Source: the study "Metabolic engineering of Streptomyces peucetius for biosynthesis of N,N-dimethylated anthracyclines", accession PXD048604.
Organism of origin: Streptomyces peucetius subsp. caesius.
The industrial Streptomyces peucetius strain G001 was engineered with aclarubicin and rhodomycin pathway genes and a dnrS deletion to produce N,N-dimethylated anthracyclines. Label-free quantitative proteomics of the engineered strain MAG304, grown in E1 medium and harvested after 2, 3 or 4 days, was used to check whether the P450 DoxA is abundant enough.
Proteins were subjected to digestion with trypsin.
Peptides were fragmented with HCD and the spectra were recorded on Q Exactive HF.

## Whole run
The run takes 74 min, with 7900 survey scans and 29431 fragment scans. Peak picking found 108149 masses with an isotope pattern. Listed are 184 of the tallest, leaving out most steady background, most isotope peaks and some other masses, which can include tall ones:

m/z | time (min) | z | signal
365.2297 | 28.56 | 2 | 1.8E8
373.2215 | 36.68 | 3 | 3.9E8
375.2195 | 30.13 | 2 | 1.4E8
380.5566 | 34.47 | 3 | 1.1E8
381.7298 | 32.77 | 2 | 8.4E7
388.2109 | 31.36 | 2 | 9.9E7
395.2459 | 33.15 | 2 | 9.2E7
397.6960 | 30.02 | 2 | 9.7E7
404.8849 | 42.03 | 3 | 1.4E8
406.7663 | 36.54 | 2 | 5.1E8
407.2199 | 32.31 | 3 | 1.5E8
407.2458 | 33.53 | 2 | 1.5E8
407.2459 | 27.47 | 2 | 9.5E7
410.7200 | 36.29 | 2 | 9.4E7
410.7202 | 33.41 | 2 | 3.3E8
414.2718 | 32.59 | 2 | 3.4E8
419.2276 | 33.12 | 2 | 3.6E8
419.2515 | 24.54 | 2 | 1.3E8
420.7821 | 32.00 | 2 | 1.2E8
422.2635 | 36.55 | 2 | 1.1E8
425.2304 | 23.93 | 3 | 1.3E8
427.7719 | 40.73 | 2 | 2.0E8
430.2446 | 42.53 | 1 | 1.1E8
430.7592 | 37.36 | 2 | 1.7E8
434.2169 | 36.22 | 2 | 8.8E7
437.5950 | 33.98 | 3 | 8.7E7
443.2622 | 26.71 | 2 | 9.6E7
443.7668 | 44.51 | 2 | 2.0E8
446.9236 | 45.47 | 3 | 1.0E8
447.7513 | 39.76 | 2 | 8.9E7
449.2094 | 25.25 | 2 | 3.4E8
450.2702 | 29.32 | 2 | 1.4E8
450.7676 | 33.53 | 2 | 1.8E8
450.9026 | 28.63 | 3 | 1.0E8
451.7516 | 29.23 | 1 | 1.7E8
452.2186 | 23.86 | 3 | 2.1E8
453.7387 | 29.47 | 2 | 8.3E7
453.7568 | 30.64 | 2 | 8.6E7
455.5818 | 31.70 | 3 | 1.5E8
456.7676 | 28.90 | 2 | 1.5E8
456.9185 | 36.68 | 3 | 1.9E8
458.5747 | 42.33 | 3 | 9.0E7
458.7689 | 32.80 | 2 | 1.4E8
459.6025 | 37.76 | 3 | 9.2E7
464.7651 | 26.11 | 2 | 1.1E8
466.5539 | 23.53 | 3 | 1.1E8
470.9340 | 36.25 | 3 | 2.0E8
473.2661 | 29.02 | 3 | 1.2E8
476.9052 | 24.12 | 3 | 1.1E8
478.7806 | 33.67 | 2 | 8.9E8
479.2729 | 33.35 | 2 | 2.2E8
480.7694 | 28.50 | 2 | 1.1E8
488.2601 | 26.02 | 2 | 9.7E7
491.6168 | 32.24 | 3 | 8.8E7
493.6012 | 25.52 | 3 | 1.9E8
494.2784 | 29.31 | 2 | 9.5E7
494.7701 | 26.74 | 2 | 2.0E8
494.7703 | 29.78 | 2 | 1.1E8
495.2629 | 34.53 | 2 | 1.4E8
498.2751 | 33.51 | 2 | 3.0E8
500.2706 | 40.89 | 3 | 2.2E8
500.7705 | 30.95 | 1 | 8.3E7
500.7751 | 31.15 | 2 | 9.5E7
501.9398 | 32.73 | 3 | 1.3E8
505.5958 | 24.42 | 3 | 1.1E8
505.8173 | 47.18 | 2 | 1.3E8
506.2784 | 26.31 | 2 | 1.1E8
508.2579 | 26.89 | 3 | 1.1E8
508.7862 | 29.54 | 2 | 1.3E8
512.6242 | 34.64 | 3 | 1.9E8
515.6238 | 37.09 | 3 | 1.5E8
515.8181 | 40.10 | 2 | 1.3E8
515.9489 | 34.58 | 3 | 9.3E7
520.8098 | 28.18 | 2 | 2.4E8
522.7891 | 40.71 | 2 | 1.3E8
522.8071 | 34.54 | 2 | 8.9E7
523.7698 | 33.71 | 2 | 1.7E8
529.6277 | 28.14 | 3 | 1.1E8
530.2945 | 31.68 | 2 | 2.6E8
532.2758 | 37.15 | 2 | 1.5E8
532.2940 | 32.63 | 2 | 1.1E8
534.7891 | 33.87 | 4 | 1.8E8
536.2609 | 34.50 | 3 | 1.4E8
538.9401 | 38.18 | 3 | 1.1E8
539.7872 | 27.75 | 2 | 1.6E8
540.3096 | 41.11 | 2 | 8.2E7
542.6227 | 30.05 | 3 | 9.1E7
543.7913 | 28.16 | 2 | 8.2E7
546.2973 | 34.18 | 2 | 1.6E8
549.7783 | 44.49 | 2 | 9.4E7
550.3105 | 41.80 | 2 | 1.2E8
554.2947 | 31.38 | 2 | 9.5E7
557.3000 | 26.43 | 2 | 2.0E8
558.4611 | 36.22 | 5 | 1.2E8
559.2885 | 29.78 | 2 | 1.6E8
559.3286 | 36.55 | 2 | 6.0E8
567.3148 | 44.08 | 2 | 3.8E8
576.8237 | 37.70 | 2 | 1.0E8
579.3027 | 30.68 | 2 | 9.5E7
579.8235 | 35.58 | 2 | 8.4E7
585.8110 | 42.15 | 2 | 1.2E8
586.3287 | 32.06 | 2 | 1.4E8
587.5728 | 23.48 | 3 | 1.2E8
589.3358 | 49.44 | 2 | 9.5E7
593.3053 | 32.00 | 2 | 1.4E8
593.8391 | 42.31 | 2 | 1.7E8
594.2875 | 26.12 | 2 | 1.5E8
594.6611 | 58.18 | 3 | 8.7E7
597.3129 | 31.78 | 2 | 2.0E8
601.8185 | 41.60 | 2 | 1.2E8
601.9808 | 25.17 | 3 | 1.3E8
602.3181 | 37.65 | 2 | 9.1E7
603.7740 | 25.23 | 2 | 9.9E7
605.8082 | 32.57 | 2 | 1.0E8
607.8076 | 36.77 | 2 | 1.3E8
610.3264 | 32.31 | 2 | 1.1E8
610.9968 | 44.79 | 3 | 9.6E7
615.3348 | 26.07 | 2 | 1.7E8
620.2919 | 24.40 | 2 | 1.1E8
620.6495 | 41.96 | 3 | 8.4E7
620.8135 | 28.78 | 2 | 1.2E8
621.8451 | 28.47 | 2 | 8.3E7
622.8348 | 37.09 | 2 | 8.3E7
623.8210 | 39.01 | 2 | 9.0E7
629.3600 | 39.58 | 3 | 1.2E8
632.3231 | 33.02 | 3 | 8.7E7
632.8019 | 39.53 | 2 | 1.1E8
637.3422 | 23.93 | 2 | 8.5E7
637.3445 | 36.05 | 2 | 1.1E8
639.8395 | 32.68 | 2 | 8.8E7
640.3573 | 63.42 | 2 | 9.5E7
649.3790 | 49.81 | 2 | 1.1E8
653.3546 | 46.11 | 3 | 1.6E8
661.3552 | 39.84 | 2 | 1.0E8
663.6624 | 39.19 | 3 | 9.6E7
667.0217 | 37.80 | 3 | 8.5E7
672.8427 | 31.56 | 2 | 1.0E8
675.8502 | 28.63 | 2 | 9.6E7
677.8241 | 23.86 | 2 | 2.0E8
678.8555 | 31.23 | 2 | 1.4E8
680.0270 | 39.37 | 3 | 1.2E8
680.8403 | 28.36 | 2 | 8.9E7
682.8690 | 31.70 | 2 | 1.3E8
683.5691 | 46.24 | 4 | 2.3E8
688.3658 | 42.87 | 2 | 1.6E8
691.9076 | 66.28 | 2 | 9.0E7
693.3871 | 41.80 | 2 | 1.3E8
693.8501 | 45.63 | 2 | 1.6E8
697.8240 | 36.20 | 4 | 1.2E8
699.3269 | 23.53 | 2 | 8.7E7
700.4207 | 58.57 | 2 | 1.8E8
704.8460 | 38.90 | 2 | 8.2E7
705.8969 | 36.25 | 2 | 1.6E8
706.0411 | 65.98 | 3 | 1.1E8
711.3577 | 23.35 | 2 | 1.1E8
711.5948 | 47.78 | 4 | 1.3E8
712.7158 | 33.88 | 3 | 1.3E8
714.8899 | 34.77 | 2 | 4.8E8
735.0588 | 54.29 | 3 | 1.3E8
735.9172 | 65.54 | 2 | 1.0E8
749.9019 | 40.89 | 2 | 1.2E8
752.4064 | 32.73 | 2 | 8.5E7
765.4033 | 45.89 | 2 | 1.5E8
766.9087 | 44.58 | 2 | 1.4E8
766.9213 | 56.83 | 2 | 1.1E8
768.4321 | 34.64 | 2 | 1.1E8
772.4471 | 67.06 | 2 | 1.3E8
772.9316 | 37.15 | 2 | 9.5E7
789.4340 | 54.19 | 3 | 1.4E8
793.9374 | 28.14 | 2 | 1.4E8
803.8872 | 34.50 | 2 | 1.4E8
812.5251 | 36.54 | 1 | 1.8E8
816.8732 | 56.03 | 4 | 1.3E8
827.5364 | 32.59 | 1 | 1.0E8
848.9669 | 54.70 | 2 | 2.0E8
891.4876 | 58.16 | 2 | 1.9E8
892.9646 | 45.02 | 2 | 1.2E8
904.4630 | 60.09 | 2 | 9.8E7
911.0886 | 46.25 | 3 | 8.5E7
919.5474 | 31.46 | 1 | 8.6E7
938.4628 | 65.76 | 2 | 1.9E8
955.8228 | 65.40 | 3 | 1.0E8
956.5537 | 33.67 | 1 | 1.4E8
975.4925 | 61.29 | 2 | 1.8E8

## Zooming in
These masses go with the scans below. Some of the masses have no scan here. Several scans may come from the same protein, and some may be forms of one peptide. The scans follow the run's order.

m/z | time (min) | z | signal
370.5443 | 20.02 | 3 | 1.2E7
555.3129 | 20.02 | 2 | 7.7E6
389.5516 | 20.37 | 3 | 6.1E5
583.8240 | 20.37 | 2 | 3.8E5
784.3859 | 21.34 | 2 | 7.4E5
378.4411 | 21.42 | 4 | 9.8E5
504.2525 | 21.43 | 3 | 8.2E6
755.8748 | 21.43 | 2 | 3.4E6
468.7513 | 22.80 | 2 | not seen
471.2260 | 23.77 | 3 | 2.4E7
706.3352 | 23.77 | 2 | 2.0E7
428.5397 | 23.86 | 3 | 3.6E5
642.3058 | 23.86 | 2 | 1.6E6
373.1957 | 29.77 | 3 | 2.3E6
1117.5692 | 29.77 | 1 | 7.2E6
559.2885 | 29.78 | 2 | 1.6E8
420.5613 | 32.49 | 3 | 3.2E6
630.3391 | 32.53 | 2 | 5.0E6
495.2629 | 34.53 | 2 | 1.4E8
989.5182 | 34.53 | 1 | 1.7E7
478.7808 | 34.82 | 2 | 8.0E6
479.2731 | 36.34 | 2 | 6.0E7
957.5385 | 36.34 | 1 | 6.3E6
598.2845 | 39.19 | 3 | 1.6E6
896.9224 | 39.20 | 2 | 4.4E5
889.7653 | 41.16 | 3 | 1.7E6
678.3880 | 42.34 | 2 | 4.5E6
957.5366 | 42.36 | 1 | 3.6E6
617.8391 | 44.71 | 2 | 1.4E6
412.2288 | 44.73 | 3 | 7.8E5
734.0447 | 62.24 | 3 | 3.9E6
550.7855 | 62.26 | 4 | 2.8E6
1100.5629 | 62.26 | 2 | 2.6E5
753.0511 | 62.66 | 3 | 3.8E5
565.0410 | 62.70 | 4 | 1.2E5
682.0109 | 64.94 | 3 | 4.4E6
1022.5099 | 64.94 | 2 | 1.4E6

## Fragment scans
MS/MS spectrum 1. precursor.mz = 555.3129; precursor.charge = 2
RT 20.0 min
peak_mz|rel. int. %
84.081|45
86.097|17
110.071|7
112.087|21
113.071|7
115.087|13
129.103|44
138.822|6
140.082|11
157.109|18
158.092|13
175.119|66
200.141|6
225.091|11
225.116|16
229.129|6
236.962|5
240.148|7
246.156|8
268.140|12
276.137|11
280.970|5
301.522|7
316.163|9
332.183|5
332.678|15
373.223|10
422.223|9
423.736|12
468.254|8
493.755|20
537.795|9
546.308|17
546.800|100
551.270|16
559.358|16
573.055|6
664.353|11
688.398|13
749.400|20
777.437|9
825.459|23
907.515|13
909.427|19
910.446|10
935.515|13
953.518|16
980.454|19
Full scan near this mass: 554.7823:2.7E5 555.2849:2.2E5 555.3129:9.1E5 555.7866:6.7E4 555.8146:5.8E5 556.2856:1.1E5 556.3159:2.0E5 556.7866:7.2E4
Interpretation: RQHELLSAR, probability 99%
Source protein: MerR family transcriptional regulator (OGH68_20370, A0ABY6ICW9)
Annotation: 86.097 = imm. L/I | 110.071 = imm. H | 112.087 = imm. R-NH3 | 157.109 = y1-H2O | 158.092 = y1-NH3 | 175.119 = y1 | 229.129 = y2-NH3 | 246.156 = y2 | 268.140 = b2-NH3 | 276.137 = b4++ | 316.163 = y3-NH3 | 332.678 = b5++ | 422.223 = b3 | 423.736 = b7-H2O++ | 468.254 = b8++ | 546.308 = p-H2O++ | 546.800 = p-NH3++ | 551.270 = b4 | 559.358 = y5 | 664.353 = b5 | 688.398 = y6 | 777.437 = b6 | 825.459 = y7 | 907.515 = a8 | 935.515 = b8 | 953.518 = y8

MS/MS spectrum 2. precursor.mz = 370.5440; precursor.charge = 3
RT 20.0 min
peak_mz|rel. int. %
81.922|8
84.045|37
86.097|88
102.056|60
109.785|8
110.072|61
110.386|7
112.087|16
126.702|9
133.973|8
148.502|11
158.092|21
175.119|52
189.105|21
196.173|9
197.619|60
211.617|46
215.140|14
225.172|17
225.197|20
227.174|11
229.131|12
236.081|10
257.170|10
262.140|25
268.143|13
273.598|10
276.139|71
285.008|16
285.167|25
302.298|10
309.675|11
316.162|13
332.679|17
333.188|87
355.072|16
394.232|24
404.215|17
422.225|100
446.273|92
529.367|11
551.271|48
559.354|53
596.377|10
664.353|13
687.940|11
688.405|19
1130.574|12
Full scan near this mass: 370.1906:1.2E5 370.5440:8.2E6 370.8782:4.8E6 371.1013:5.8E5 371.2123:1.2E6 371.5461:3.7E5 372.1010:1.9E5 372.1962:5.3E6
Same neutral mass as scan 1, in a different charge state and at about the same time. The peaks in common include scan 1's b3, b4, b4++, b5, b5++, y1, y5 and y6.
Interpretation: RQHELLSAR, probability 99%
Source protein: MerR family transcriptional regulator (OGH68_20370, A0ABY6ICW9)
Annotation: 84.045 = imm. E-H2O | 86.097 = imm. L/I | 102.056 = imm. E | 110.072 = imm. H | 112.087 = imm. R-NH3 | 158.092 = y1-NH3 | 175.119 = y1 | 211.617 = b3++ | 227.174 = LL internal | 229.131 = y2-NH3 | 257.170 = a2 | 268.143 = b2-NH3 | 276.139 = b4++ | 285.167 = b2 | 316.162 = y3-NH3 | 332.679 = b5++ | 333.188 = y3 | 394.232 = a3 | 404.215 = b3-H2O | 422.225 = b3 | 446.273 = y4 | 551.271 = b4 | 559.354 = y5 | 664.353 = b5 | 688.405 = y6

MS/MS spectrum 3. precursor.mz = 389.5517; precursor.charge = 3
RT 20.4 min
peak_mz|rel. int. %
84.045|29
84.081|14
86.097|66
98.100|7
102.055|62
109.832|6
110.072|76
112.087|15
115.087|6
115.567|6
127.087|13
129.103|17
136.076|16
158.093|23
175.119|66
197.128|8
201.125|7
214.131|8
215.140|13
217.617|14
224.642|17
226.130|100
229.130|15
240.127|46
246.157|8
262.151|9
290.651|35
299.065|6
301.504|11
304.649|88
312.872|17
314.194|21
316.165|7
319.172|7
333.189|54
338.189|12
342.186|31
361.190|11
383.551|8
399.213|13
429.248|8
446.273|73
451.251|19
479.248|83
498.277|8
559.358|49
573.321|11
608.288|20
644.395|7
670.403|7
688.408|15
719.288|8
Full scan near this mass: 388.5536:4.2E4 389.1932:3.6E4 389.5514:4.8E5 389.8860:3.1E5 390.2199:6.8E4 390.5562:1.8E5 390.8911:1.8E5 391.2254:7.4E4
Relative to scan 1, this peptide measures about 57.02 Da heavier. Shared peaks include that scan's y1, y2, y5 and y6. Shifted by that mass, divided by the ion's charge: scan 1's b3 to 479.248, b4 to 608.288, b4++ to 304.649, b5++ to 361.190.
Interpretation: (+57.02)-RQHELLSAR, probability 85%
Source protein: MerR family transcriptional regulator (OGH68_20370, A0ABY6ICW9)
Annotation: 84.045 = imm. E-H2O | 86.097 = imm. L/I | 102.055 = imm. E | 110.072 = imm. H | 112.087 = imm. R-NH3 | 158.093 = y1-NH3 | 175.119 = y1 | 201.125 = LS internal | 214.131 = b1 | 229.130 = y2-NH3 | 240.127 = b3++ | 246.157 = y2 | 304.649 = b4++ | 314.194 = a2 | 316.165 = y3-NH3 | 333.189 = y3 | 342.186 = b2 | 361.190 = b5++ | 383.551 = p-H2O+++ | 429.248 = y4-NH3 | 446.273 = y4 | 451.251 = a3 | 479.248 = b3 | 559.358 = y5 | 608.288 = b4 | 688.408 = y6

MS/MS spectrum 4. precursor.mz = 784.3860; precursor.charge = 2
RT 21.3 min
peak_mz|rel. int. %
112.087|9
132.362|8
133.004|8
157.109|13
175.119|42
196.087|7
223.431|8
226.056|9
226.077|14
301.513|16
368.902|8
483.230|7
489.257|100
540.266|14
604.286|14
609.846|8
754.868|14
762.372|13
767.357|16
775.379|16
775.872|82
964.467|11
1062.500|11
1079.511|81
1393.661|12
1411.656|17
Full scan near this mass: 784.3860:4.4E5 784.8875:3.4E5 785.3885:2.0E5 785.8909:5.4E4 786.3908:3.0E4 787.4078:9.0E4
Interpretation: RAASYTK(+57.02)EDWQR, probability 30%; alternatively RAASYTKE(+57.02)DWQR, probability 5%
The doubt is over which residue is modified.
Source protein: MerR family transcriptional regulator (OGH68_20370, A0ABY6ICW9), if the peptide is right
Annotation under the best match: 112.087 = imm. R-NH3 | 157.109 = y1-H2O | 175.119 = y1 | 489.257 = y3 | 540.266 = b9++ | 604.286 = y4 | 775.379 = p-H2O++ | 775.872 = p-NH3++ | 964.467 = b8 | 1062.500 = b9-NH3 | 1079.511 = b9 | 1393.661 = b11 | 1411.656 = y11

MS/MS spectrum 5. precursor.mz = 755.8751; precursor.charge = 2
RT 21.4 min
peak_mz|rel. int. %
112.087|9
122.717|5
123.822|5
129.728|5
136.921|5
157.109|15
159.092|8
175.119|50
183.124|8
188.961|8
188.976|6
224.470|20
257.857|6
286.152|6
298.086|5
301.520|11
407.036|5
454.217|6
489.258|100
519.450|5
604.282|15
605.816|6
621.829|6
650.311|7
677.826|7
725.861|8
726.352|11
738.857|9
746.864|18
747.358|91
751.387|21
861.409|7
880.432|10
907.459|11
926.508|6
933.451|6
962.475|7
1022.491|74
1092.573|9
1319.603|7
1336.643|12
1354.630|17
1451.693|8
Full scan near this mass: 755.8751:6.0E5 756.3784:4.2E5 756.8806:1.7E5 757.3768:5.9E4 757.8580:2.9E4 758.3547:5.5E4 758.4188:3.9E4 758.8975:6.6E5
Interpretation: RAASYTKEDWQR, probability 99%
Source protein: MerR family transcriptional regulator (OGH68_20370, A0ABY6ICW9)
Annotation: 112.087 = imm. R-NH3 | 157.109 = y1-H2O | 159.092 = imm. W | 175.119 = y1 | 286.152 = y2-NH3 | 489.258 = y3 | 604.282 = y4 | 677.826 = y11++ | 746.864 = p-H2O++ | 747.358 = p-NH3++ | 861.409 = y6 | 907.459 = b8 | 962.475 = y7 | 1022.491 = b9 | 1319.603 = b11-NH3 | 1336.643 = b11 | 1354.630 = y11

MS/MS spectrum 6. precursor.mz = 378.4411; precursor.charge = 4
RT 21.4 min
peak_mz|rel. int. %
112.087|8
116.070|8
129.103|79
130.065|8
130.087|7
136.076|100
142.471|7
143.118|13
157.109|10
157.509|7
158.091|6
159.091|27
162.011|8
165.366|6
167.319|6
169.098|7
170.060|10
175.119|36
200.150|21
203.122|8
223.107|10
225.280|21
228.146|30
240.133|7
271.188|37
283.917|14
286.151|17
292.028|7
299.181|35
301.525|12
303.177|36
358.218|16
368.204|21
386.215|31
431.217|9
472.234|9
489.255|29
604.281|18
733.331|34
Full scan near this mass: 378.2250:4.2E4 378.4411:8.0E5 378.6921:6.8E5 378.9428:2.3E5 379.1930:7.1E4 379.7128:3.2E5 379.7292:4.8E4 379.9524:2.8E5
Same neutral mass as scan 5, at another charge and at about the same time. Shared peaks include that scan's y1, y3 and y4.
Interpretation: RAASYTKEDWQR, probability 99%
Source protein: MerR family transcriptional regulator (OGH68_20370, A0ABY6ICW9)
Annotation: 112.087 = imm. R-NH3 | 136.076 = imm. Y | 157.109 = y1-H2O | 158.091 = y1-NH3 | 159.091 = imm. W | 175.119 = y1 | 200.150 = a2 | 228.146 = b2 | 271.188 = a3 | 286.151 = y2-NH3 | 299.181 = b3 | 303.177 = y2 | 358.218 = a4 | 368.204 = b4-H2O | 386.215 = b4 | 431.217 = y6++ | 472.234 = y3-NH3 | 489.255 = y3 | 604.281 = y4 | 733.331 = y5

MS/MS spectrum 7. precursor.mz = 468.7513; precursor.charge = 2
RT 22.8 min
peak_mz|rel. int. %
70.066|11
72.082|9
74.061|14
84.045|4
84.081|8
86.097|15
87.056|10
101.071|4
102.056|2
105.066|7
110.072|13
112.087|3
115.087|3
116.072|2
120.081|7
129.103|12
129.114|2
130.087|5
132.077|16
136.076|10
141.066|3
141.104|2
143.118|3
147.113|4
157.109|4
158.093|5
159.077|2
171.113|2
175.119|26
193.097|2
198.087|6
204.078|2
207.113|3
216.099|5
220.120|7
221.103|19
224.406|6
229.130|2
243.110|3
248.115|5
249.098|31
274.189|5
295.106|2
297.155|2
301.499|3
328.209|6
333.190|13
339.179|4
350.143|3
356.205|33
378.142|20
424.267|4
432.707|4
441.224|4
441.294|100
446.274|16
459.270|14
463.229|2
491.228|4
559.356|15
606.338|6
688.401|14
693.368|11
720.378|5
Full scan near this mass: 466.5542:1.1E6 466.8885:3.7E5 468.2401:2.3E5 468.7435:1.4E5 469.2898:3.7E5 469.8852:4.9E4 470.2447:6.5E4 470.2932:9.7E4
Compared with scan 2, the neutral mass is about 173.12 Da lighter. Recurring here: scan 2's y1, y3, y4, y5 and y6. Moved by the same mass: scan 2's b3 to 249.098 (b2 here), b4 to 378.142 (b3 here), b5 to 491.228 (b4 here).
Interpretation: (-17.03)-QHELLSAR, probability 99%
Source protein: MerR family transcriptional regulator (OGH68_20370, A0ABY6ICW9)
Annotation: 84.045 = a1 | 86.097 = imm. L/I | 101.071 = imm. Q | 102.056 = imm. E | 110.072 = imm. H | 112.087 = imm. R-NH3 | 129.114 = imm. R | 157.109 = y1-H2O | 158.093 = y1-NH3 | 175.119 = y1 | 221.103 = a2 | 229.130 = y2-NH3 | 249.098 = b2 | 333.190 = y3 | 350.143 = a3 | 378.142 = b3 | 446.274 = y4 | 463.229 = a4 | 491.228 = b4 | 559.356 = y5 | 688.401 = y6

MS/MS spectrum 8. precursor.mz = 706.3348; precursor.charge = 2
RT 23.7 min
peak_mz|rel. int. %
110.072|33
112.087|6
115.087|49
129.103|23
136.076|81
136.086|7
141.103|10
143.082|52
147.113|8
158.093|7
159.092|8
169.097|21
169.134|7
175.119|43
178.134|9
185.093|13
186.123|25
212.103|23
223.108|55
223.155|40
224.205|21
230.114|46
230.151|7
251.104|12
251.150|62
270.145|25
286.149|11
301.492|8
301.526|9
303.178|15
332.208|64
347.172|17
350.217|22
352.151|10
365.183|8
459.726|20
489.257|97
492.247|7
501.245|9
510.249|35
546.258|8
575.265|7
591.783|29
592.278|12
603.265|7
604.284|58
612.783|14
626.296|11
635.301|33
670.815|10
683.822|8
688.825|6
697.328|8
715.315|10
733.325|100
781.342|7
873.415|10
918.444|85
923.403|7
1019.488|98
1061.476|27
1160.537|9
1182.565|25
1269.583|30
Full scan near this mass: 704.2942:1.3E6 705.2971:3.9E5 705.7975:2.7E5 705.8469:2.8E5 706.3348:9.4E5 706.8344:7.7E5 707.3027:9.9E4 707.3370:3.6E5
Compared with scan 6, this peptide measures about 99.08 Da lighter. The peaks in common include that scan's y1, y2, y3, y4 and y5.
Interpretation: AASYTK(+57.02)EDWQR, probability 75%
Source protein: MerR family transcriptional regulator (OGH68_20370, A0ABY6ICW9), if the peptide is right
Annotation: 112.087 = imm. R-NH3 | 115.087 = a2 | 136.076 = imm. Y | 143.082 = b2 | 158.093 = y1-NH3 | 159.092 = imm. W | 175.119 = y1 | 212.103 = b3-H2O | 223.108 = SY-CO internal | 230.114 = b3 | 251.104 = SY internal | 286.149 = y2-NH3 | 303.178 = y2 | 352.151 = SYT internal | 459.726 = y6++ | 489.257 = y3 | 501.245 = y7-H2O++ | 510.249 = y7++ | 591.783 = y8++ | 604.284 = y4 | 626.296 = y9-H2O++ | 635.301 = y9++ | 670.815 = y10++ | 697.328 = p-H2O++ | 715.315 = y5-H2O | 733.325 = y5 | 918.444 = y6 | 923.403 = b8 | 1019.488 = y7 | 1182.565 = y8 | 1269.583 = y9

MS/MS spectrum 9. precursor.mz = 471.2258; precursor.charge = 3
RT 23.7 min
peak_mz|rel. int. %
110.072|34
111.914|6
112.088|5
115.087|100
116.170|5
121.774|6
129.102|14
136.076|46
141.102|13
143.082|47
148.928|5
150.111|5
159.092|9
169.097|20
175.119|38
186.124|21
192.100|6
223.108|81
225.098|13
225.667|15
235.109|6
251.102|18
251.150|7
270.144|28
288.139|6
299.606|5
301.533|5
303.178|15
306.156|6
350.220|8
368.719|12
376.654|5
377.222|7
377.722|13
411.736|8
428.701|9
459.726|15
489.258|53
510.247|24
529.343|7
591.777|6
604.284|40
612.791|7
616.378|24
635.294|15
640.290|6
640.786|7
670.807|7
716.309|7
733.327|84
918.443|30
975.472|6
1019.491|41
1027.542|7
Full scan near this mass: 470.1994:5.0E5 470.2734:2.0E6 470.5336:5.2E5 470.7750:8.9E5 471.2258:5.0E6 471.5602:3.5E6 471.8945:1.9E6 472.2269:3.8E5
Relative to scan 6, this peptide measures about 99.08 Da lighter. The peaks in common include that scan's y1, y2, y3, y4 and y5.
Interpretation: AASYTK(+57.02)EDWQR, probability 90%
Source protein: MerR family transcriptional regulator (OGH68_20370, A0ABY6ICW9)
Annotation: 112.088 = imm. R-NH3 | 115.087 = a2 | 136.076 = imm. Y | 143.082 = b2 | 159.092 = imm. W | 175.119 = y1 | 223.108 = SY-CO internal | 251.102 = SY internal | 303.178 = y2 | 459.726 = y6++ | 489.258 = y3 | 510.247 = y7++ | 591.777 = y8++ | 604.284 = y4 | 635.294 = y9++ | 733.327 = y5 | 918.443 = y6 | 1019.491 = y7

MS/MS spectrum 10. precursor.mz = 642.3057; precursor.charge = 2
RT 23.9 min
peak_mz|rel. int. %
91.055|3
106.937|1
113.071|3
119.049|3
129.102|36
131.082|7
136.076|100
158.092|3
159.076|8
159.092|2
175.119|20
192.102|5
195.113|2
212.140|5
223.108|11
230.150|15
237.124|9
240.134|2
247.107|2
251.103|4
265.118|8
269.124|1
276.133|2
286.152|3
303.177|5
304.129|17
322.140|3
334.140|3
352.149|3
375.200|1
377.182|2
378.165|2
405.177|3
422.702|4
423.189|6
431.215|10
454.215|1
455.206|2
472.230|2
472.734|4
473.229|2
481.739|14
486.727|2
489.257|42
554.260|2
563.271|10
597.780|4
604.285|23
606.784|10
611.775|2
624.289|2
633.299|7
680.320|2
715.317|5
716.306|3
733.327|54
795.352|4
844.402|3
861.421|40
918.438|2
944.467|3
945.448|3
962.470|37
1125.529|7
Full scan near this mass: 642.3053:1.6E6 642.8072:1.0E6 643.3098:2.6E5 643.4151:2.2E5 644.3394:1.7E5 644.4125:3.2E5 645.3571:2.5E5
Compared with scan 9, this peptide measures about 128.06 Da lighter. The peaks in common include that scan's y1, y2, y3, y4 and y5.
Interpretation: ASYTKEDWQR, probability 99%
Source protein: MerR family transcriptional regulator (OGH68_20370, A0ABY6ICW9)
Annotation: 131.082 = a2 | 136.076 = imm. Y | 158.092 = y1-NH3 | 159.076 = b2 | 159.092 = imm. W | 175.119 = y1 | 212.140 = TK-H2O internal | 223.108 = SY-CO internal | 230.150 = TK internal | 237.124 = YT-CO internal | 247.107 = YT-H2O internal | 251.103 = SY internal | 265.118 = YT internal | 286.152 = y2-NH3 | 303.177 = y2 | 304.129 = b3-H2O | 322.140 = b3 | 334.140 = SYT-H2O internal | 352.149 = SYT internal | 405.177 = b4-H2O | 422.702 = y6-NH3++ | 423.189 = b4 | 431.215 = y6++ | 472.230 = y3-NH3 | 472.734 = y7-H2O++ | 473.229 = y7-NH3++ | 481.739 = y7++ | 489.257 = y3 | 554.260 = y8-H2O++ | 563.271 = y8++ | 597.780 = y9-H2O++ | 604.285 = y4 | 606.784 = y9++ | 633.299 = p-H2O++ | 680.320 = b6 | 715.317 = y5-H2O | 716.306 = y5-NH3 | 733.327 = y5 | 795.352 = b7 | 844.402 = y6-NH3 | 861.421 = y6 | 944.467 = y7-H2O | 945.448 = y7-NH3 | 962.470 = y7 | 1125.529 = y8

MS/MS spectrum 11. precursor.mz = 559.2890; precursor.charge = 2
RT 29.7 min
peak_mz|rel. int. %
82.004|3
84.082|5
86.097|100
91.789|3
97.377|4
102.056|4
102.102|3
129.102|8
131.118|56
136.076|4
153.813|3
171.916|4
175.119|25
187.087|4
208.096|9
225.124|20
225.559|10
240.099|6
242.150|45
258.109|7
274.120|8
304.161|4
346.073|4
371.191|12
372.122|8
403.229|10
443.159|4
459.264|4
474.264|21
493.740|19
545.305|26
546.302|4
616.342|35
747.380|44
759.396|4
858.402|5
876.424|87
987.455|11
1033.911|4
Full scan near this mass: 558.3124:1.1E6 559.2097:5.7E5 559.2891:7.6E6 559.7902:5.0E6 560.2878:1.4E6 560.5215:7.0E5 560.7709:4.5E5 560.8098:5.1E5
Interpretation: LQEMAAAVER, probability 99%
Source protein: MerR family transcriptional regulator (OGH68_20370, A0ABY6ICW9)
Annotation: 86.097 = imm. L/I | 102.056 = imm. E | 175.119 = y1 | 225.124 = b2-NH3 | 240.099 = QE-H2O internal | 242.150 = b2 | 258.109 = QE internal | 274.120 = MAA internal | 304.161 = y2 | 371.191 = b3 | 403.229 = y3 | 474.264 = y4 | 493.740 = y9-H2O++ | 545.305 = y5 | 616.342 = y6 | 747.380 = y7 | 876.424 = y8 | 987.455 = y9-NH3

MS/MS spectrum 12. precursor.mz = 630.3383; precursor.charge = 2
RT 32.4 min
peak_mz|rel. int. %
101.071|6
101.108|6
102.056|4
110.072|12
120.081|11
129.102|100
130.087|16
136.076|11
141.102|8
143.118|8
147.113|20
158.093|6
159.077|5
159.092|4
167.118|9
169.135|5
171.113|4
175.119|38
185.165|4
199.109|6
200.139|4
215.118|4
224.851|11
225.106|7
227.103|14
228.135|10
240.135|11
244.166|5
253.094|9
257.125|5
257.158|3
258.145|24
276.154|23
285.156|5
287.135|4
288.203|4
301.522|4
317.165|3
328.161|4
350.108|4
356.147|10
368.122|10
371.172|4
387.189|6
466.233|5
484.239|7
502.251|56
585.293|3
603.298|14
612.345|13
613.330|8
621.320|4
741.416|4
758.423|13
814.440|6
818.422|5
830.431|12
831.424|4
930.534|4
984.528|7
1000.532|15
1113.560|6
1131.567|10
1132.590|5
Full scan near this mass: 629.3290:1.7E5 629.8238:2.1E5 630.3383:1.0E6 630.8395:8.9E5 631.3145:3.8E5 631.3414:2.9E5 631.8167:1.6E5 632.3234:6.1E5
Interpretation: KMGINLTPEEK, probability 99%
Source protein: MerR family transcriptional regulator (OGH68_20370, A0ABY6ICW9)
Annotation: 101.108 = a1 | 102.056 = imm. E | 129.102 = y1-H2O | 130.087 = y1-NH3 | 147.113 = y1 | 258.145 = y2-H2O | 276.154 = y2 | 285.156 = GIN internal | 317.165 = b3 | 356.147 = PEE internal | 387.189 = y3-H2O | 484.239 = y4-H2O | 502.251 = y4 | 585.293 = y5-H2O | 603.298 = y5 | 758.423 = b7 | 830.431 = y7 | 984.528 = b9 | 1000.532 = y9 | 1113.560 = b10 | 1131.567 = y10

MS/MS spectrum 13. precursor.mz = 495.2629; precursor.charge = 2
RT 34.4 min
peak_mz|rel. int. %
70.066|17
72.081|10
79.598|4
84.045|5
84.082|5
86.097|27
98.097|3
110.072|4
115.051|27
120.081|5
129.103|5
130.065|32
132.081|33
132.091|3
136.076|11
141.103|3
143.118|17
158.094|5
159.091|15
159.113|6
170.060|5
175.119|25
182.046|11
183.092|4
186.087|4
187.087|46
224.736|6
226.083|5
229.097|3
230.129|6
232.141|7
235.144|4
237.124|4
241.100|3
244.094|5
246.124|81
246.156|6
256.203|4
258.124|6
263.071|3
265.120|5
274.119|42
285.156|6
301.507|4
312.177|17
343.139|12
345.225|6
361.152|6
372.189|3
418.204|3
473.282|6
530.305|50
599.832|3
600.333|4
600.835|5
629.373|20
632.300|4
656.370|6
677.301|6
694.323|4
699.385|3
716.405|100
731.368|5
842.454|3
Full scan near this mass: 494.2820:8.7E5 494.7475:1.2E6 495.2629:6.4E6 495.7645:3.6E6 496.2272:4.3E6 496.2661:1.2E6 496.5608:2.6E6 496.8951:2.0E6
Interpretation: SWSVGQVAR, probability 99%
Source protein: MerR family transcriptional regulator (OGH68_20370, A0ABY6ICW9)
Annotation: 72.081 = imm. V | 84.045 = imm. Q-NH3 | 158.094 = y1-NH3 | 159.091 = imm. W | 175.119 = y1 | 186.087 = GQ internal | 246.124 = a2 | 246.156 = y2 | 274.119 = b2 | 285.156 = VGQ internal | 343.139 = b3-H2O | 345.225 = y3 | 361.152 = b3 | 372.189 = SVGQ internal | 473.282 = y4 | 530.305 = y5 | 629.373 = y6 | 699.385 = y7-NH3 | 716.405 = y7

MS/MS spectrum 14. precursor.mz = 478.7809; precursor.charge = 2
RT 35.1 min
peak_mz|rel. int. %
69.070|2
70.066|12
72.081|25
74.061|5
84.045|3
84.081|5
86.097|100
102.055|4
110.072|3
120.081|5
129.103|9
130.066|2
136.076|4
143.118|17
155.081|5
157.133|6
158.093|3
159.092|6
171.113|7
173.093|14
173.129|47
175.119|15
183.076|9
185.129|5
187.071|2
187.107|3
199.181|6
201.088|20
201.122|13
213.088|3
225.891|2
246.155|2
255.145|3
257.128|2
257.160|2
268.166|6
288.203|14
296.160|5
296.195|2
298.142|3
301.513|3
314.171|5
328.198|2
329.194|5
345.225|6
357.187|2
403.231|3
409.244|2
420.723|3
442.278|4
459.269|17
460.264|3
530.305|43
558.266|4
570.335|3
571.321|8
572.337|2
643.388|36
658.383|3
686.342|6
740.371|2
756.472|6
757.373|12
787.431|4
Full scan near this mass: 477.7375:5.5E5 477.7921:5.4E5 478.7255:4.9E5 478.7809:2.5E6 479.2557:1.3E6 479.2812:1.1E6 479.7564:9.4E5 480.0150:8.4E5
Interpretation: EAILANAVR, probability 99%
Source protein: MerR family transcriptional regulator (OGH68_20370, A0ABY6ICW9)
Annotation: 72.081 = imm. V | 84.045 = imm. E-H2O | 86.097 = imm. L/I | 102.055 = a1 | 143.118 = AV-CO internal | 157.133 = AI-CO internal | 158.093 = y1-NH3 | 171.113 = AV internal | 173.093 = a2 | 175.119 = y1 | 183.076 = b2-H2O | 185.129 = AI internal | 201.088 = b2 | 257.160 = y2-NH3 | 296.160 = b3-H2O | 314.171 = b3 | 328.198 = y3-NH3 | 345.225 = y3 | 409.244 = b4-H2O | 459.269 = y4 | 530.305 = y5 | 643.388 = y6 | 756.472 = y7
Probable second peptide in the scan: SLADELGPR, charge 2, m/z 479.25; its peaks: 201.122 = b2 | 329.194 = y3 | 442.278 = y4 | 571.321 = y5 | 686.342 = y6

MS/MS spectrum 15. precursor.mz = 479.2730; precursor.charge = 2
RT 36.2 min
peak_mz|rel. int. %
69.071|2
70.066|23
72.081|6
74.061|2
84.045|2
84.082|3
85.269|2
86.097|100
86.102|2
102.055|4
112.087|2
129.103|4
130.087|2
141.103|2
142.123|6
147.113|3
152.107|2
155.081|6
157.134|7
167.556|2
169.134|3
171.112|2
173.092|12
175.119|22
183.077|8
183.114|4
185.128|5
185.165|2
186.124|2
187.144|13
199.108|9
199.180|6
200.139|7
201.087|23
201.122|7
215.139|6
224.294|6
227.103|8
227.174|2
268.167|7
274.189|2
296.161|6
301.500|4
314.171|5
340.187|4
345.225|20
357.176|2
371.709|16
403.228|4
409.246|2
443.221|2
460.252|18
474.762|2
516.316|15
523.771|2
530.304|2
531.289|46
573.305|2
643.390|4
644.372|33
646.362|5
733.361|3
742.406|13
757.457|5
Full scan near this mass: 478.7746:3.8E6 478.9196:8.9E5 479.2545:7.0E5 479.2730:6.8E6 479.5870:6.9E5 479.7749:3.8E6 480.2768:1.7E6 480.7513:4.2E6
Compared with scan 14, this peptide measures about 0.98 Da heavier. Recurring here: that scan's b2, b3, y1 and y3. Shifted by that mass: that scan's y4 to 460.252, y5 to 531.289, y6 to 644.372, y7 to 757.457.
Interpretation: EAILAN(+0.98)AVR, probability 99%
Source protein: MerR family transcriptional regulator (OGH68_20370, A0ABY6ICW9)
Annotation: 72.081 = imm. V | 84.045 = imm. E-H2O | 86.097 = imm. L/I | 102.055 = a1 | 112.087 = imm. R-NH3 | 157.134 = AI-CO internal | 171.112 = AV internal | 173.092 = a2 | 175.119 = y1 | 183.077 = b2-H2O | 185.128 = AI internal | 199.180 = IL-CO internal | 201.087 = b2 | 227.174 = IL internal | 274.189 = y2 | 296.161 = b3-H2O | 314.171 = b3 | 345.225 = y3 | 357.176 = AN(+0.98)AV internal | 409.246 = b4-H2O | 443.221 = y4-NH3 | 460.252 = y4 | 531.289 = y5 | 644.372 = y6 | 757.457 = y7

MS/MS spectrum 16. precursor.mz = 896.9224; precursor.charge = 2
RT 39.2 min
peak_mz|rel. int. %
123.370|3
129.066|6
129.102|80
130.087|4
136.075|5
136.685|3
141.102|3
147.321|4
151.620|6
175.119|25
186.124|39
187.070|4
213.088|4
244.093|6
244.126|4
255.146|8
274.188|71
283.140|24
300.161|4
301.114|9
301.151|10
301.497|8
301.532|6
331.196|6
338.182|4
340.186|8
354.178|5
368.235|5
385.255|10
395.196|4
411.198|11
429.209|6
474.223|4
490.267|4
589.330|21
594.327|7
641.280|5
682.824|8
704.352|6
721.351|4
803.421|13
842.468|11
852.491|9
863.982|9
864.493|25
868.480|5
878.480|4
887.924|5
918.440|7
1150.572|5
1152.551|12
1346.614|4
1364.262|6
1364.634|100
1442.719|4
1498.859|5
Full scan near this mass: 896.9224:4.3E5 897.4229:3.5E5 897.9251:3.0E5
Interpretation: GADGKPDSFDVDVTDVR, probability 99%
Annotation: 129.066 = b2 | 175.119 = y1 | 186.124 = GK internal | 187.070 = AD internal | 213.088 = PD internal | 244.093 = b3 | 274.188 = y2 | 301.114 = b4 | 301.151 = DGK internal | 411.198 = b5-H2O | 429.209 = b5 | 490.267 = y4 | 589.330 = y5 | 641.280 = b7 | 682.824 = y12++ | 704.352 = y6 | 803.421 = y7 | 887.924 = p-H2O++ | 918.440 = y8 | 1152.551 = y10 | 1346.614 = y12-H2O | 1364.634 = y12

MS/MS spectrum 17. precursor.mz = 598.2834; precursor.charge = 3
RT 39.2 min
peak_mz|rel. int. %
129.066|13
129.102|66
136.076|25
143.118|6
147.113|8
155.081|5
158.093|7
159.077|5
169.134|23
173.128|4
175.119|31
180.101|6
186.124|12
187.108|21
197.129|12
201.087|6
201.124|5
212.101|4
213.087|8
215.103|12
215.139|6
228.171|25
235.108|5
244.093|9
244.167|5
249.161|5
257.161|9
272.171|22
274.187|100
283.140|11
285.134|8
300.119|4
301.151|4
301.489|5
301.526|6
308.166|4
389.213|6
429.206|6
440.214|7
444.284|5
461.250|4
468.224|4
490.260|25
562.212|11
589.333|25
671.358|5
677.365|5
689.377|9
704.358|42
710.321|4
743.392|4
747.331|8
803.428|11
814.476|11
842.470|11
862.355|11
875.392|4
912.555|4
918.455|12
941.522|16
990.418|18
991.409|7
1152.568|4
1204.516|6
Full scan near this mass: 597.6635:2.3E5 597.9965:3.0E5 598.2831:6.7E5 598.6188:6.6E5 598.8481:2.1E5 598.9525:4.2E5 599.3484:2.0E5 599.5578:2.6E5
The same neutral mass as scan 16, in a different charge state and at about the same time. Shared peaks include that scan's b5, y1, y2, y4, y5, y6, y7 and y8.
Interpretation: GADGKPDSFDVDVTDVR, probability 99%
Annotation: 129.066 = b2 | 158.093 = y1-NH3 | 173.128 = VT-CO internal | 175.119 = y1 | 186.124 = GK internal | 187.108 = DV-CO internal | 201.124 = VT internal | 213.087 = PD internal | 215.103 = DV internal | 235.108 = SF internal | 244.093 = b3 | 257.161 = y2-NH3 | 274.187 = y2 | 300.119 = PDS internal | 301.151 = DGK internal | 389.213 = y3 | 429.206 = b5 | 490.260 = y4 | 562.212 = PDSFD internal | 589.333 = y5 | 704.358 = y6 | 803.428 = y7 | 875.392 = b9 | 918.455 = y8 | 990.418 = b10 | 1204.516 = b12

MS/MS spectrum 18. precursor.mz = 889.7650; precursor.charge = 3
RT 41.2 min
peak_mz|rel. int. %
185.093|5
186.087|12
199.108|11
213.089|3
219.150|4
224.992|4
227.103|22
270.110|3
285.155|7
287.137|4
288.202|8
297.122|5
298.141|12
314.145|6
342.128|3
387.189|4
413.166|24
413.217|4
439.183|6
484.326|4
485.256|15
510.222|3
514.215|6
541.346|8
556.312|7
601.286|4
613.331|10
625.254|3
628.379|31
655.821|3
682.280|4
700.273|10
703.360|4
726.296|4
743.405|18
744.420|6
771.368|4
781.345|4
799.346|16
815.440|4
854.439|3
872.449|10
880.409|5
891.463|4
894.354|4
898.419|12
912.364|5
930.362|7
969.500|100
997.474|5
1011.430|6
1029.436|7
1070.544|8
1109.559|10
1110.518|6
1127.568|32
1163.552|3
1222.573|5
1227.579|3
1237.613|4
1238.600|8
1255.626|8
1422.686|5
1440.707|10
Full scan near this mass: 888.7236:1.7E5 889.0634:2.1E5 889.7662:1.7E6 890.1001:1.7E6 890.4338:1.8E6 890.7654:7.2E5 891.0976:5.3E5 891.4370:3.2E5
Interpretation: ETPEADTGEVVVGQQGTPEDSGPVLR, probability 99%
Annotation: 186.087 = GQ internal | 199.108 = TP internal | 213.089 = b2-H2O | 227.103 = PE internal | 285.155 = VGQ internal | 287.137 = QGT internal | 288.202 = y2 | 298.141 = PEA internal | 314.145 = GQQ internal | 342.128 = PED internal | 387.189 = TGEV internal | 413.166 = PEAD internal | 413.217 = VGQQ internal | 439.183 = b4-H2O | 484.326 = y4 | 485.256 = y9++ | 510.222 = b5-H2O | 514.215 = PEADT internal | 541.346 = y5 | 625.254 = b6-H2O | 628.379 = y6 | 726.296 = b7-H2O | 743.405 = y7 | 854.439 = y8-H2O | 872.449 = y8 | 912.364 = b9-H2O | 930.362 = b9 | 969.500 = y9 | 1011.430 = b10-H2O | 1029.436 = b10 | 1070.544 = y10 | 1109.559 = y11-H2O | 1127.568 = y11 | 1227.579 = b12 | 1237.613 = y12-H2O | 1238.600 = y12-NH3 | 1255.626 = y12 | 1422.686 = y14-H2O | 1440.707 = y14

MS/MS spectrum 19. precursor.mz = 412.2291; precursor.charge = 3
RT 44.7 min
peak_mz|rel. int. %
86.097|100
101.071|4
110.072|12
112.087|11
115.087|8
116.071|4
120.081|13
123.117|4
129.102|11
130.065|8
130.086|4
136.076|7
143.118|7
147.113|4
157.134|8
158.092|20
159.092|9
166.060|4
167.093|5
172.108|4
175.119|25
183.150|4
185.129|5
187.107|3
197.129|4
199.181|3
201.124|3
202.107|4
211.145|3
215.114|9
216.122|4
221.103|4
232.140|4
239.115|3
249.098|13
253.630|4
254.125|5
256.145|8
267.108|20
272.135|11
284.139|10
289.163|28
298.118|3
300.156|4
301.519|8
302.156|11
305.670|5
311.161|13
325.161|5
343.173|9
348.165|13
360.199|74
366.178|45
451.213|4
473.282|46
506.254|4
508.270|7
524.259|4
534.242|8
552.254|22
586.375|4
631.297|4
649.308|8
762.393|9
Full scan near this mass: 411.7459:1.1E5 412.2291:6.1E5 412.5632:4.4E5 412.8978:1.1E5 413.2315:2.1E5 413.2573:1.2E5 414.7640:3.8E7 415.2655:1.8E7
Interpretation: EHVWPLIAGGR, probability 99%
Annotation: 86.097 = imm. L/I | 110.072 = imm. H | 112.087 = imm. R-NH3 | 157.134 = IA-CO internal | 158.092 = y1-NH3 | 159.092 = imm. W | 175.119 = y1 | 183.150 = PL-CO internal | 185.129 = IA internal | 211.145 = PL internal | 215.114 = y2-NH3 | 232.140 = y2 | 239.115 = a2 | 249.098 = b2-H2O | 256.145 = WP-CO internal | 267.108 = b2 | 272.135 = y3-NH3 | 284.139 = WP internal | 289.163 = y3 | 325.161 = b5++ | 343.173 = y4-NH3 | 348.165 = b3-H2O | 360.199 = y4 | 366.178 = b3 | 473.282 = y5 | 524.259 = a4 | 534.242 = b4-H2O | 552.254 = b4 | 631.297 = b5-H2O | 649.308 = b5 | 762.393 = b6

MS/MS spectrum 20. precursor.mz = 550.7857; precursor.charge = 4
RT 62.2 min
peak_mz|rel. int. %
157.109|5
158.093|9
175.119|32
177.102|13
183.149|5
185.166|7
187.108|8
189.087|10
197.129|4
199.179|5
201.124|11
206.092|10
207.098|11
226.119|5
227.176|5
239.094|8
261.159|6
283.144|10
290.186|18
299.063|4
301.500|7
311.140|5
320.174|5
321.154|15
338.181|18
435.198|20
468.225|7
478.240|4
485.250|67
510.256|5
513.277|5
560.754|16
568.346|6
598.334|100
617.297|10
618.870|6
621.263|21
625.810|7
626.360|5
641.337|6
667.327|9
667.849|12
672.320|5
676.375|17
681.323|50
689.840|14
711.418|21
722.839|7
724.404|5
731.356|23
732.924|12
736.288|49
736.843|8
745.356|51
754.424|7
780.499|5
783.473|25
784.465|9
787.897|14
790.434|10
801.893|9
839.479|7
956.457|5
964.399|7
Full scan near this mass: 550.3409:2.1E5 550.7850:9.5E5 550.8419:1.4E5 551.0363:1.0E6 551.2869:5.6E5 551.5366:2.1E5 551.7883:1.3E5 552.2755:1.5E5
Interpretation: RYDDADLDRLQQILFYR, probability 99%
Source protein: MerR family transcriptional regulator (OGH68_20370, A0ABY6ICW9)
Annotation: 157.109 = y1-H2O | 158.093 = y1-NH3 | 175.119 = y1 | 199.179 = IL-CO internal | 227.176 = IL internal | 261.159 = LF internal | 283.144 = FY-CO internal | 311.140 = FY internal | 320.174 = b2 | 321.154 = y2-NH3 | 338.181 = y2 | 435.198 = b3 | 468.225 = y3-NH3 | 485.250 = y3 | 513.277 = DRLQ internal | 560.754 = b9++ | 598.334 = y4 | 617.297 = b10++ | 618.870 = y9++ | 621.263 = b5 | 672.320 = b11-H2O++ | 676.375 = y10++ | 681.323 = b11++ | 711.418 = y5 | 724.404 = y11-NH3++ | 732.924 = y11++ | 736.288 = b6 | 736.843 = b12-NH3++ | 745.356 = b12++ | 790.434 = y12++ | 801.893 = b13++ | 839.479 = y6 | 964.399 = b8

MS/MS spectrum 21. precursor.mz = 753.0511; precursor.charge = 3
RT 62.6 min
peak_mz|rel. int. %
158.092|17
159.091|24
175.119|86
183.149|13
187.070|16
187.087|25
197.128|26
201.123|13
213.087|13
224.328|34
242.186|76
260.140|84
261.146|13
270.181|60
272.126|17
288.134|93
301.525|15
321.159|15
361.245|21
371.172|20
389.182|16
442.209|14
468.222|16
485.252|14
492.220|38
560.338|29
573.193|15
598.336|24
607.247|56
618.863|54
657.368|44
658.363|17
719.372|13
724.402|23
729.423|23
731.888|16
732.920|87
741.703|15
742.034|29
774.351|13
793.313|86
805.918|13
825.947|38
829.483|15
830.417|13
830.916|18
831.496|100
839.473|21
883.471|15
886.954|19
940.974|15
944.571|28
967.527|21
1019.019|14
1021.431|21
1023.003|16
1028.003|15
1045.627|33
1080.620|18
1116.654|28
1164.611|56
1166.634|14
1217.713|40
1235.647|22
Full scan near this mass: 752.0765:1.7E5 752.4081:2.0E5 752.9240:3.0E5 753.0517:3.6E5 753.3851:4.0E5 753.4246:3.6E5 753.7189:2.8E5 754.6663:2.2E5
Relative to scan 20, the neutral mass is about 57.02 Da heavier. Recurring here: scan 20's y1, y3, y4, y6, y9++ and y11++. Shifted by that mass, divided by the ion's charge: that scan's b3 to 492.220, b6 to 793.313, b8 to 1021.431, b13++ to 830.417.
Interpretation: (+57.02)-RYDDADLDRLQQILFYR, probability 60%; alternatively RYD(+57.02)DADLDRLQQILFYR, probability 5%
The doubt is over which residue is modified.
Source protein: MerR family transcriptional regulator (OGH68_20370, A0ABY6ICW9), if the peptide is right
Annotation under the best match: 158.092 = y1-NH3 | 175.119 = y1 | 321.159 = y2-NH3 | 468.222 = y3-NH3 | 485.252 = y3 | 492.220 = b3 | 598.336 = y4 | 607.247 = b4 | 618.863 = y9++ | 724.402 = y11-NH3++ | 732.920 = y11++ | 793.313 = b6 | 825.947 = y13++ | 830.417 = b13++ | 830.916 = b13++ isotope | 839.473 = y6 | 883.471 = y14++ | 886.954 = b14++ | 940.974 = y15++ | 967.527 = y7 | 1021.431 = b8 | 1080.620 = y8

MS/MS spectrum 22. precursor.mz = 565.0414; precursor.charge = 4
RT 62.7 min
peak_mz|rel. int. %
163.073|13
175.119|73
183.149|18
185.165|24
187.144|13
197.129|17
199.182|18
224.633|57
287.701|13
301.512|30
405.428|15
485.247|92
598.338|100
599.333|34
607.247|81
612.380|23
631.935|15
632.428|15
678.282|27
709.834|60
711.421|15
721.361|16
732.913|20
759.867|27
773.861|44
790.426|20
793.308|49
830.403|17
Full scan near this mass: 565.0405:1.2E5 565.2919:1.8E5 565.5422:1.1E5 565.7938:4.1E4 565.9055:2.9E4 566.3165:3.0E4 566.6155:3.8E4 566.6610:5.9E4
Against scan 20, the neutral mass is about 57.02 Da heavier. Recurring here: that scan's y1, y3, y4, y5, y11++ and y12++. Moved by the same mass, divided by the ion's charge: scan 20's b5 to 678.282, b6 to 793.308, b11++ to 709.834, b12++ to 773.861, b13++ to 830.403.
Interpretation: (+57.02)-RYDDADLDRLQQILFYR, probability 55%; alternatively RYDD(+57.02)ADLDRLQQILFYR, probability 10%; alternatively RYD(+57.02)DADLDRLQQILFYR, probability 5%
The doubt is over which residue is modified.
Source protein: MerR family transcriptional regulator (OGH68_20370, A0ABY6ICW9), if the peptide is right
Annotation under the best match: 175.119 = y1 | 485.247 = y3 | 598.338 = y4 | 607.247 = b4 | 678.282 = b5 | 709.834 = b11++ | 711.421 = y5 | 732.913 = y11++ | 773.861 = b12++ | 790.426 = y12++ | 793.308 = b6 | 830.403 = b13++

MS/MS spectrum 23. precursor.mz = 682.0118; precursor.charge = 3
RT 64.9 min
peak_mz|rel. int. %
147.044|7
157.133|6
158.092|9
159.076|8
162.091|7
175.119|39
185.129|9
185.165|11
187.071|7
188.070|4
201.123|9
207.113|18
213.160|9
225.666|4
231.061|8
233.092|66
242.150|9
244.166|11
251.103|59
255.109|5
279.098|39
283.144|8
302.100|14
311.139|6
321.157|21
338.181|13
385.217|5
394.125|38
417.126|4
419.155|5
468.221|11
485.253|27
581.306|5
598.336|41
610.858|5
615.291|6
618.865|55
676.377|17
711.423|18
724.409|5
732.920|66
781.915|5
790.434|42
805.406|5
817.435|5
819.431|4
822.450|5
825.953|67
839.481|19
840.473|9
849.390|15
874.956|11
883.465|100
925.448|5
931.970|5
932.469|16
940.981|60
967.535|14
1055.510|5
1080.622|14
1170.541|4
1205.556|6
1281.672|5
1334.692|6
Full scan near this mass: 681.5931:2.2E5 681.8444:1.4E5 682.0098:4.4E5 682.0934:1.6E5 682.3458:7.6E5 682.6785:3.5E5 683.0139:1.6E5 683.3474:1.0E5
Against scan 20, the neutral mass is about 156.10 Da lighter. The peaks in common include scan 20's y3, y4, y5, y6, y9++, y10++, y11++ and y12++. Shifted by that mass: scan 20's b3 to 279.098 (b2 here).
Interpretation: YDDADLDRLQQILFYR, probability 99%
Source protein: MerR family transcriptional regulator (OGH68_20370, A0ABY6ICW9)
Annotation: 158.092 = y1-NH3 | 159.076 = DA-CO internal | 175.119 = y1 | 187.071 = DA internal | 231.061 = DD internal | 242.150 = LQ internal | 251.103 = a2 | 279.098 = b2 | 283.144 = FY-CO internal | 302.100 = DDA internal | 311.139 = FY internal | 321.157 = y2-NH3 | 338.181 = y2 | 385.217 = LDR internal | 394.125 = b3 | 417.126 = DDAD internal | 468.221 = y3-NH3 | 485.253 = y3 | 581.306 = y4-NH3 | 598.336 = y4 | 618.865 = y9++ | 676.377 = y10++ | 711.423 = y5 | 724.409 = y11-NH3++ | 732.920 = y11++ | 781.915 = y12-NH3++ | 790.434 = y12++ | 817.435 = y13-NH3++ | 822.450 = y6-NH3 | 825.953 = y13++ | 839.481 = y6 | 874.956 = y14-NH3++ | 883.465 = y14++ | 931.970 = y15-H2O++ | 932.469 = y15-NH3++ | 940.981 = y15++ | 967.535 = y7 | 1080.622 = y8 | 1205.556 = b10

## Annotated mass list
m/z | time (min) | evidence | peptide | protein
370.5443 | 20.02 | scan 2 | RQHELLSAR | MerR family transcriptional regulator (A0ABY6ICW9)
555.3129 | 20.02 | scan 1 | RQHELLSAR | MerR family transcriptional regulator (A0ABY6ICW9)
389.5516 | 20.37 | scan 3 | (+57.02)-RQHELLSAR | MerR family transcriptional regulator (A0ABY6ICW9)
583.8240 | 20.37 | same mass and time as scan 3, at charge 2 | (+57.02)-RQHELLSAR | MerR family transcriptional regulator (A0ABY6ICW9)
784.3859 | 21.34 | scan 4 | RAASYTK(+57.02)EDWQR (only a guess) | MerR family transcriptional regulator (A0ABY6ICW9), if the peptide is right
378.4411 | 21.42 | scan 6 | RAASYTKEDWQR | MerR family transcriptional regulator (A0ABY6ICW9)
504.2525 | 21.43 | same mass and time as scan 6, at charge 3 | RAASYTKEDWQR | MerR family transcriptional regulator (A0ABY6ICW9)
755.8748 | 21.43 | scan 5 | RAASYTKEDWQR | MerR family transcriptional regulator (A0ABY6ICW9)
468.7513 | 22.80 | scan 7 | (-17.03)-QHELLSAR | MerR family transcriptional regulator (A0ABY6ICW9)
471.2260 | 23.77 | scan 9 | AASYTK(+57.02)EDWQR | MerR family transcriptional regulator (A0ABY6ICW9)
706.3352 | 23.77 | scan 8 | AASYTK(+57.02)EDWQR (uncertain) | MerR family transcriptional regulator (A0ABY6ICW9), if the peptide is right
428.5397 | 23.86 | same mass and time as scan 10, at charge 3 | ASYTKEDWQR | MerR family transcriptional regulator (A0ABY6ICW9)
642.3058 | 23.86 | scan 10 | ASYTKEDWQR | MerR family transcriptional regulator (A0ABY6ICW9)
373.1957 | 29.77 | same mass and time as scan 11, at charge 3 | LQEMAAAVER | MerR family transcriptional regulator (A0ABY6ICW9)
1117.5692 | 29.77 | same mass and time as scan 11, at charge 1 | LQEMAAAVER | MerR family transcriptional regulator (A0ABY6ICW9)
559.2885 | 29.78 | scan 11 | LQEMAAAVER | MerR family transcriptional regulator (A0ABY6ICW9)
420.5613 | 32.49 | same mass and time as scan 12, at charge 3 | KMGINLTPEEK | MerR family transcriptional regulator (A0ABY6ICW9)
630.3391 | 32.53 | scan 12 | KMGINLTPEEK | MerR family transcriptional regulator (A0ABY6ICW9)
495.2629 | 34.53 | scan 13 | SWSVGQVAR | MerR family transcriptional regulator (A0ABY6ICW9)
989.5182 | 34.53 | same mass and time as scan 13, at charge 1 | SWSVGQVAR | MerR family transcriptional regulator (A0ABY6ICW9)
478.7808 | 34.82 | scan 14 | EAILANAVR | MerR family transcriptional regulator (A0ABY6ICW9)
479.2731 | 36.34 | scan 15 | EAILAN(+0.98)AVR | MerR family transcriptional regulator (A0ABY6ICW9)
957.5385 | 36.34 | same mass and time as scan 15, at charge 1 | EAILAN(+0.98)AVR | MerR family transcriptional regulator (A0ABY6ICW9)
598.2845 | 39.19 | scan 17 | GADGKPDSFDVDVTDVR | -
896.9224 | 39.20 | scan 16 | GADGKPDSFDVDVTDVR | -
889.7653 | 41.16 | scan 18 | ETPEADTGEVVVGQQGTPEDSGPVLR | -
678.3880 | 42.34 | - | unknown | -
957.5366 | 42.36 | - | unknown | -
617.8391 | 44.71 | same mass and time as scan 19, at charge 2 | EHVWPLIAGGR | -
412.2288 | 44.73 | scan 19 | EHVWPLIAGGR | -
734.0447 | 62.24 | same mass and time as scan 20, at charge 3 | RYDDADLDRLQQILFYR | MerR family transcriptional regulator (A0ABY6ICW9)
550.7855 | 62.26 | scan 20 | RYDDADLDRLQQILFYR | MerR family transcriptional regulator (A0ABY6ICW9)
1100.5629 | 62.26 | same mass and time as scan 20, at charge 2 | RYDDADLDRLQQILFYR | MerR family transcriptional regulator (A0ABY6ICW9)
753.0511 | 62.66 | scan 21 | (+57.02)-RYDDADLDRLQQILFYR (uncertain) | MerR family transcriptional regulator (A0ABY6ICW9), if the peptide is right
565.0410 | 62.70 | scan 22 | (+57.02)-RYDDADLDRLQQILFYR (uncertain) | MerR family transcriptional regulator (A0ABY6ICW9), if the peptide is right
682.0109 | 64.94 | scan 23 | YDDADLDRLQQILFYR | MerR family transcriptional regulator (A0ABY6ICW9)
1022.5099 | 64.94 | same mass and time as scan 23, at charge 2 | YDDADLDRLQQILFYR | MerR family transcriptional regulator (A0ABY6ICW9)

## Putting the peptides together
- Scans 1, 2, 3, 5, 6, 7, 9, 10, 11, 12, 13, 14, 15, 20 and 23: 11 peptides of MerR family transcriptional regulator (OGH68_20370, A0ABY6ICW9). These scans cover residues 2-10, 40-56, 82-90, 94-103, 109-119, 151-162 and 242-250 of its 252 residues. Scans 4, 8, 21 and 22 may belong here too.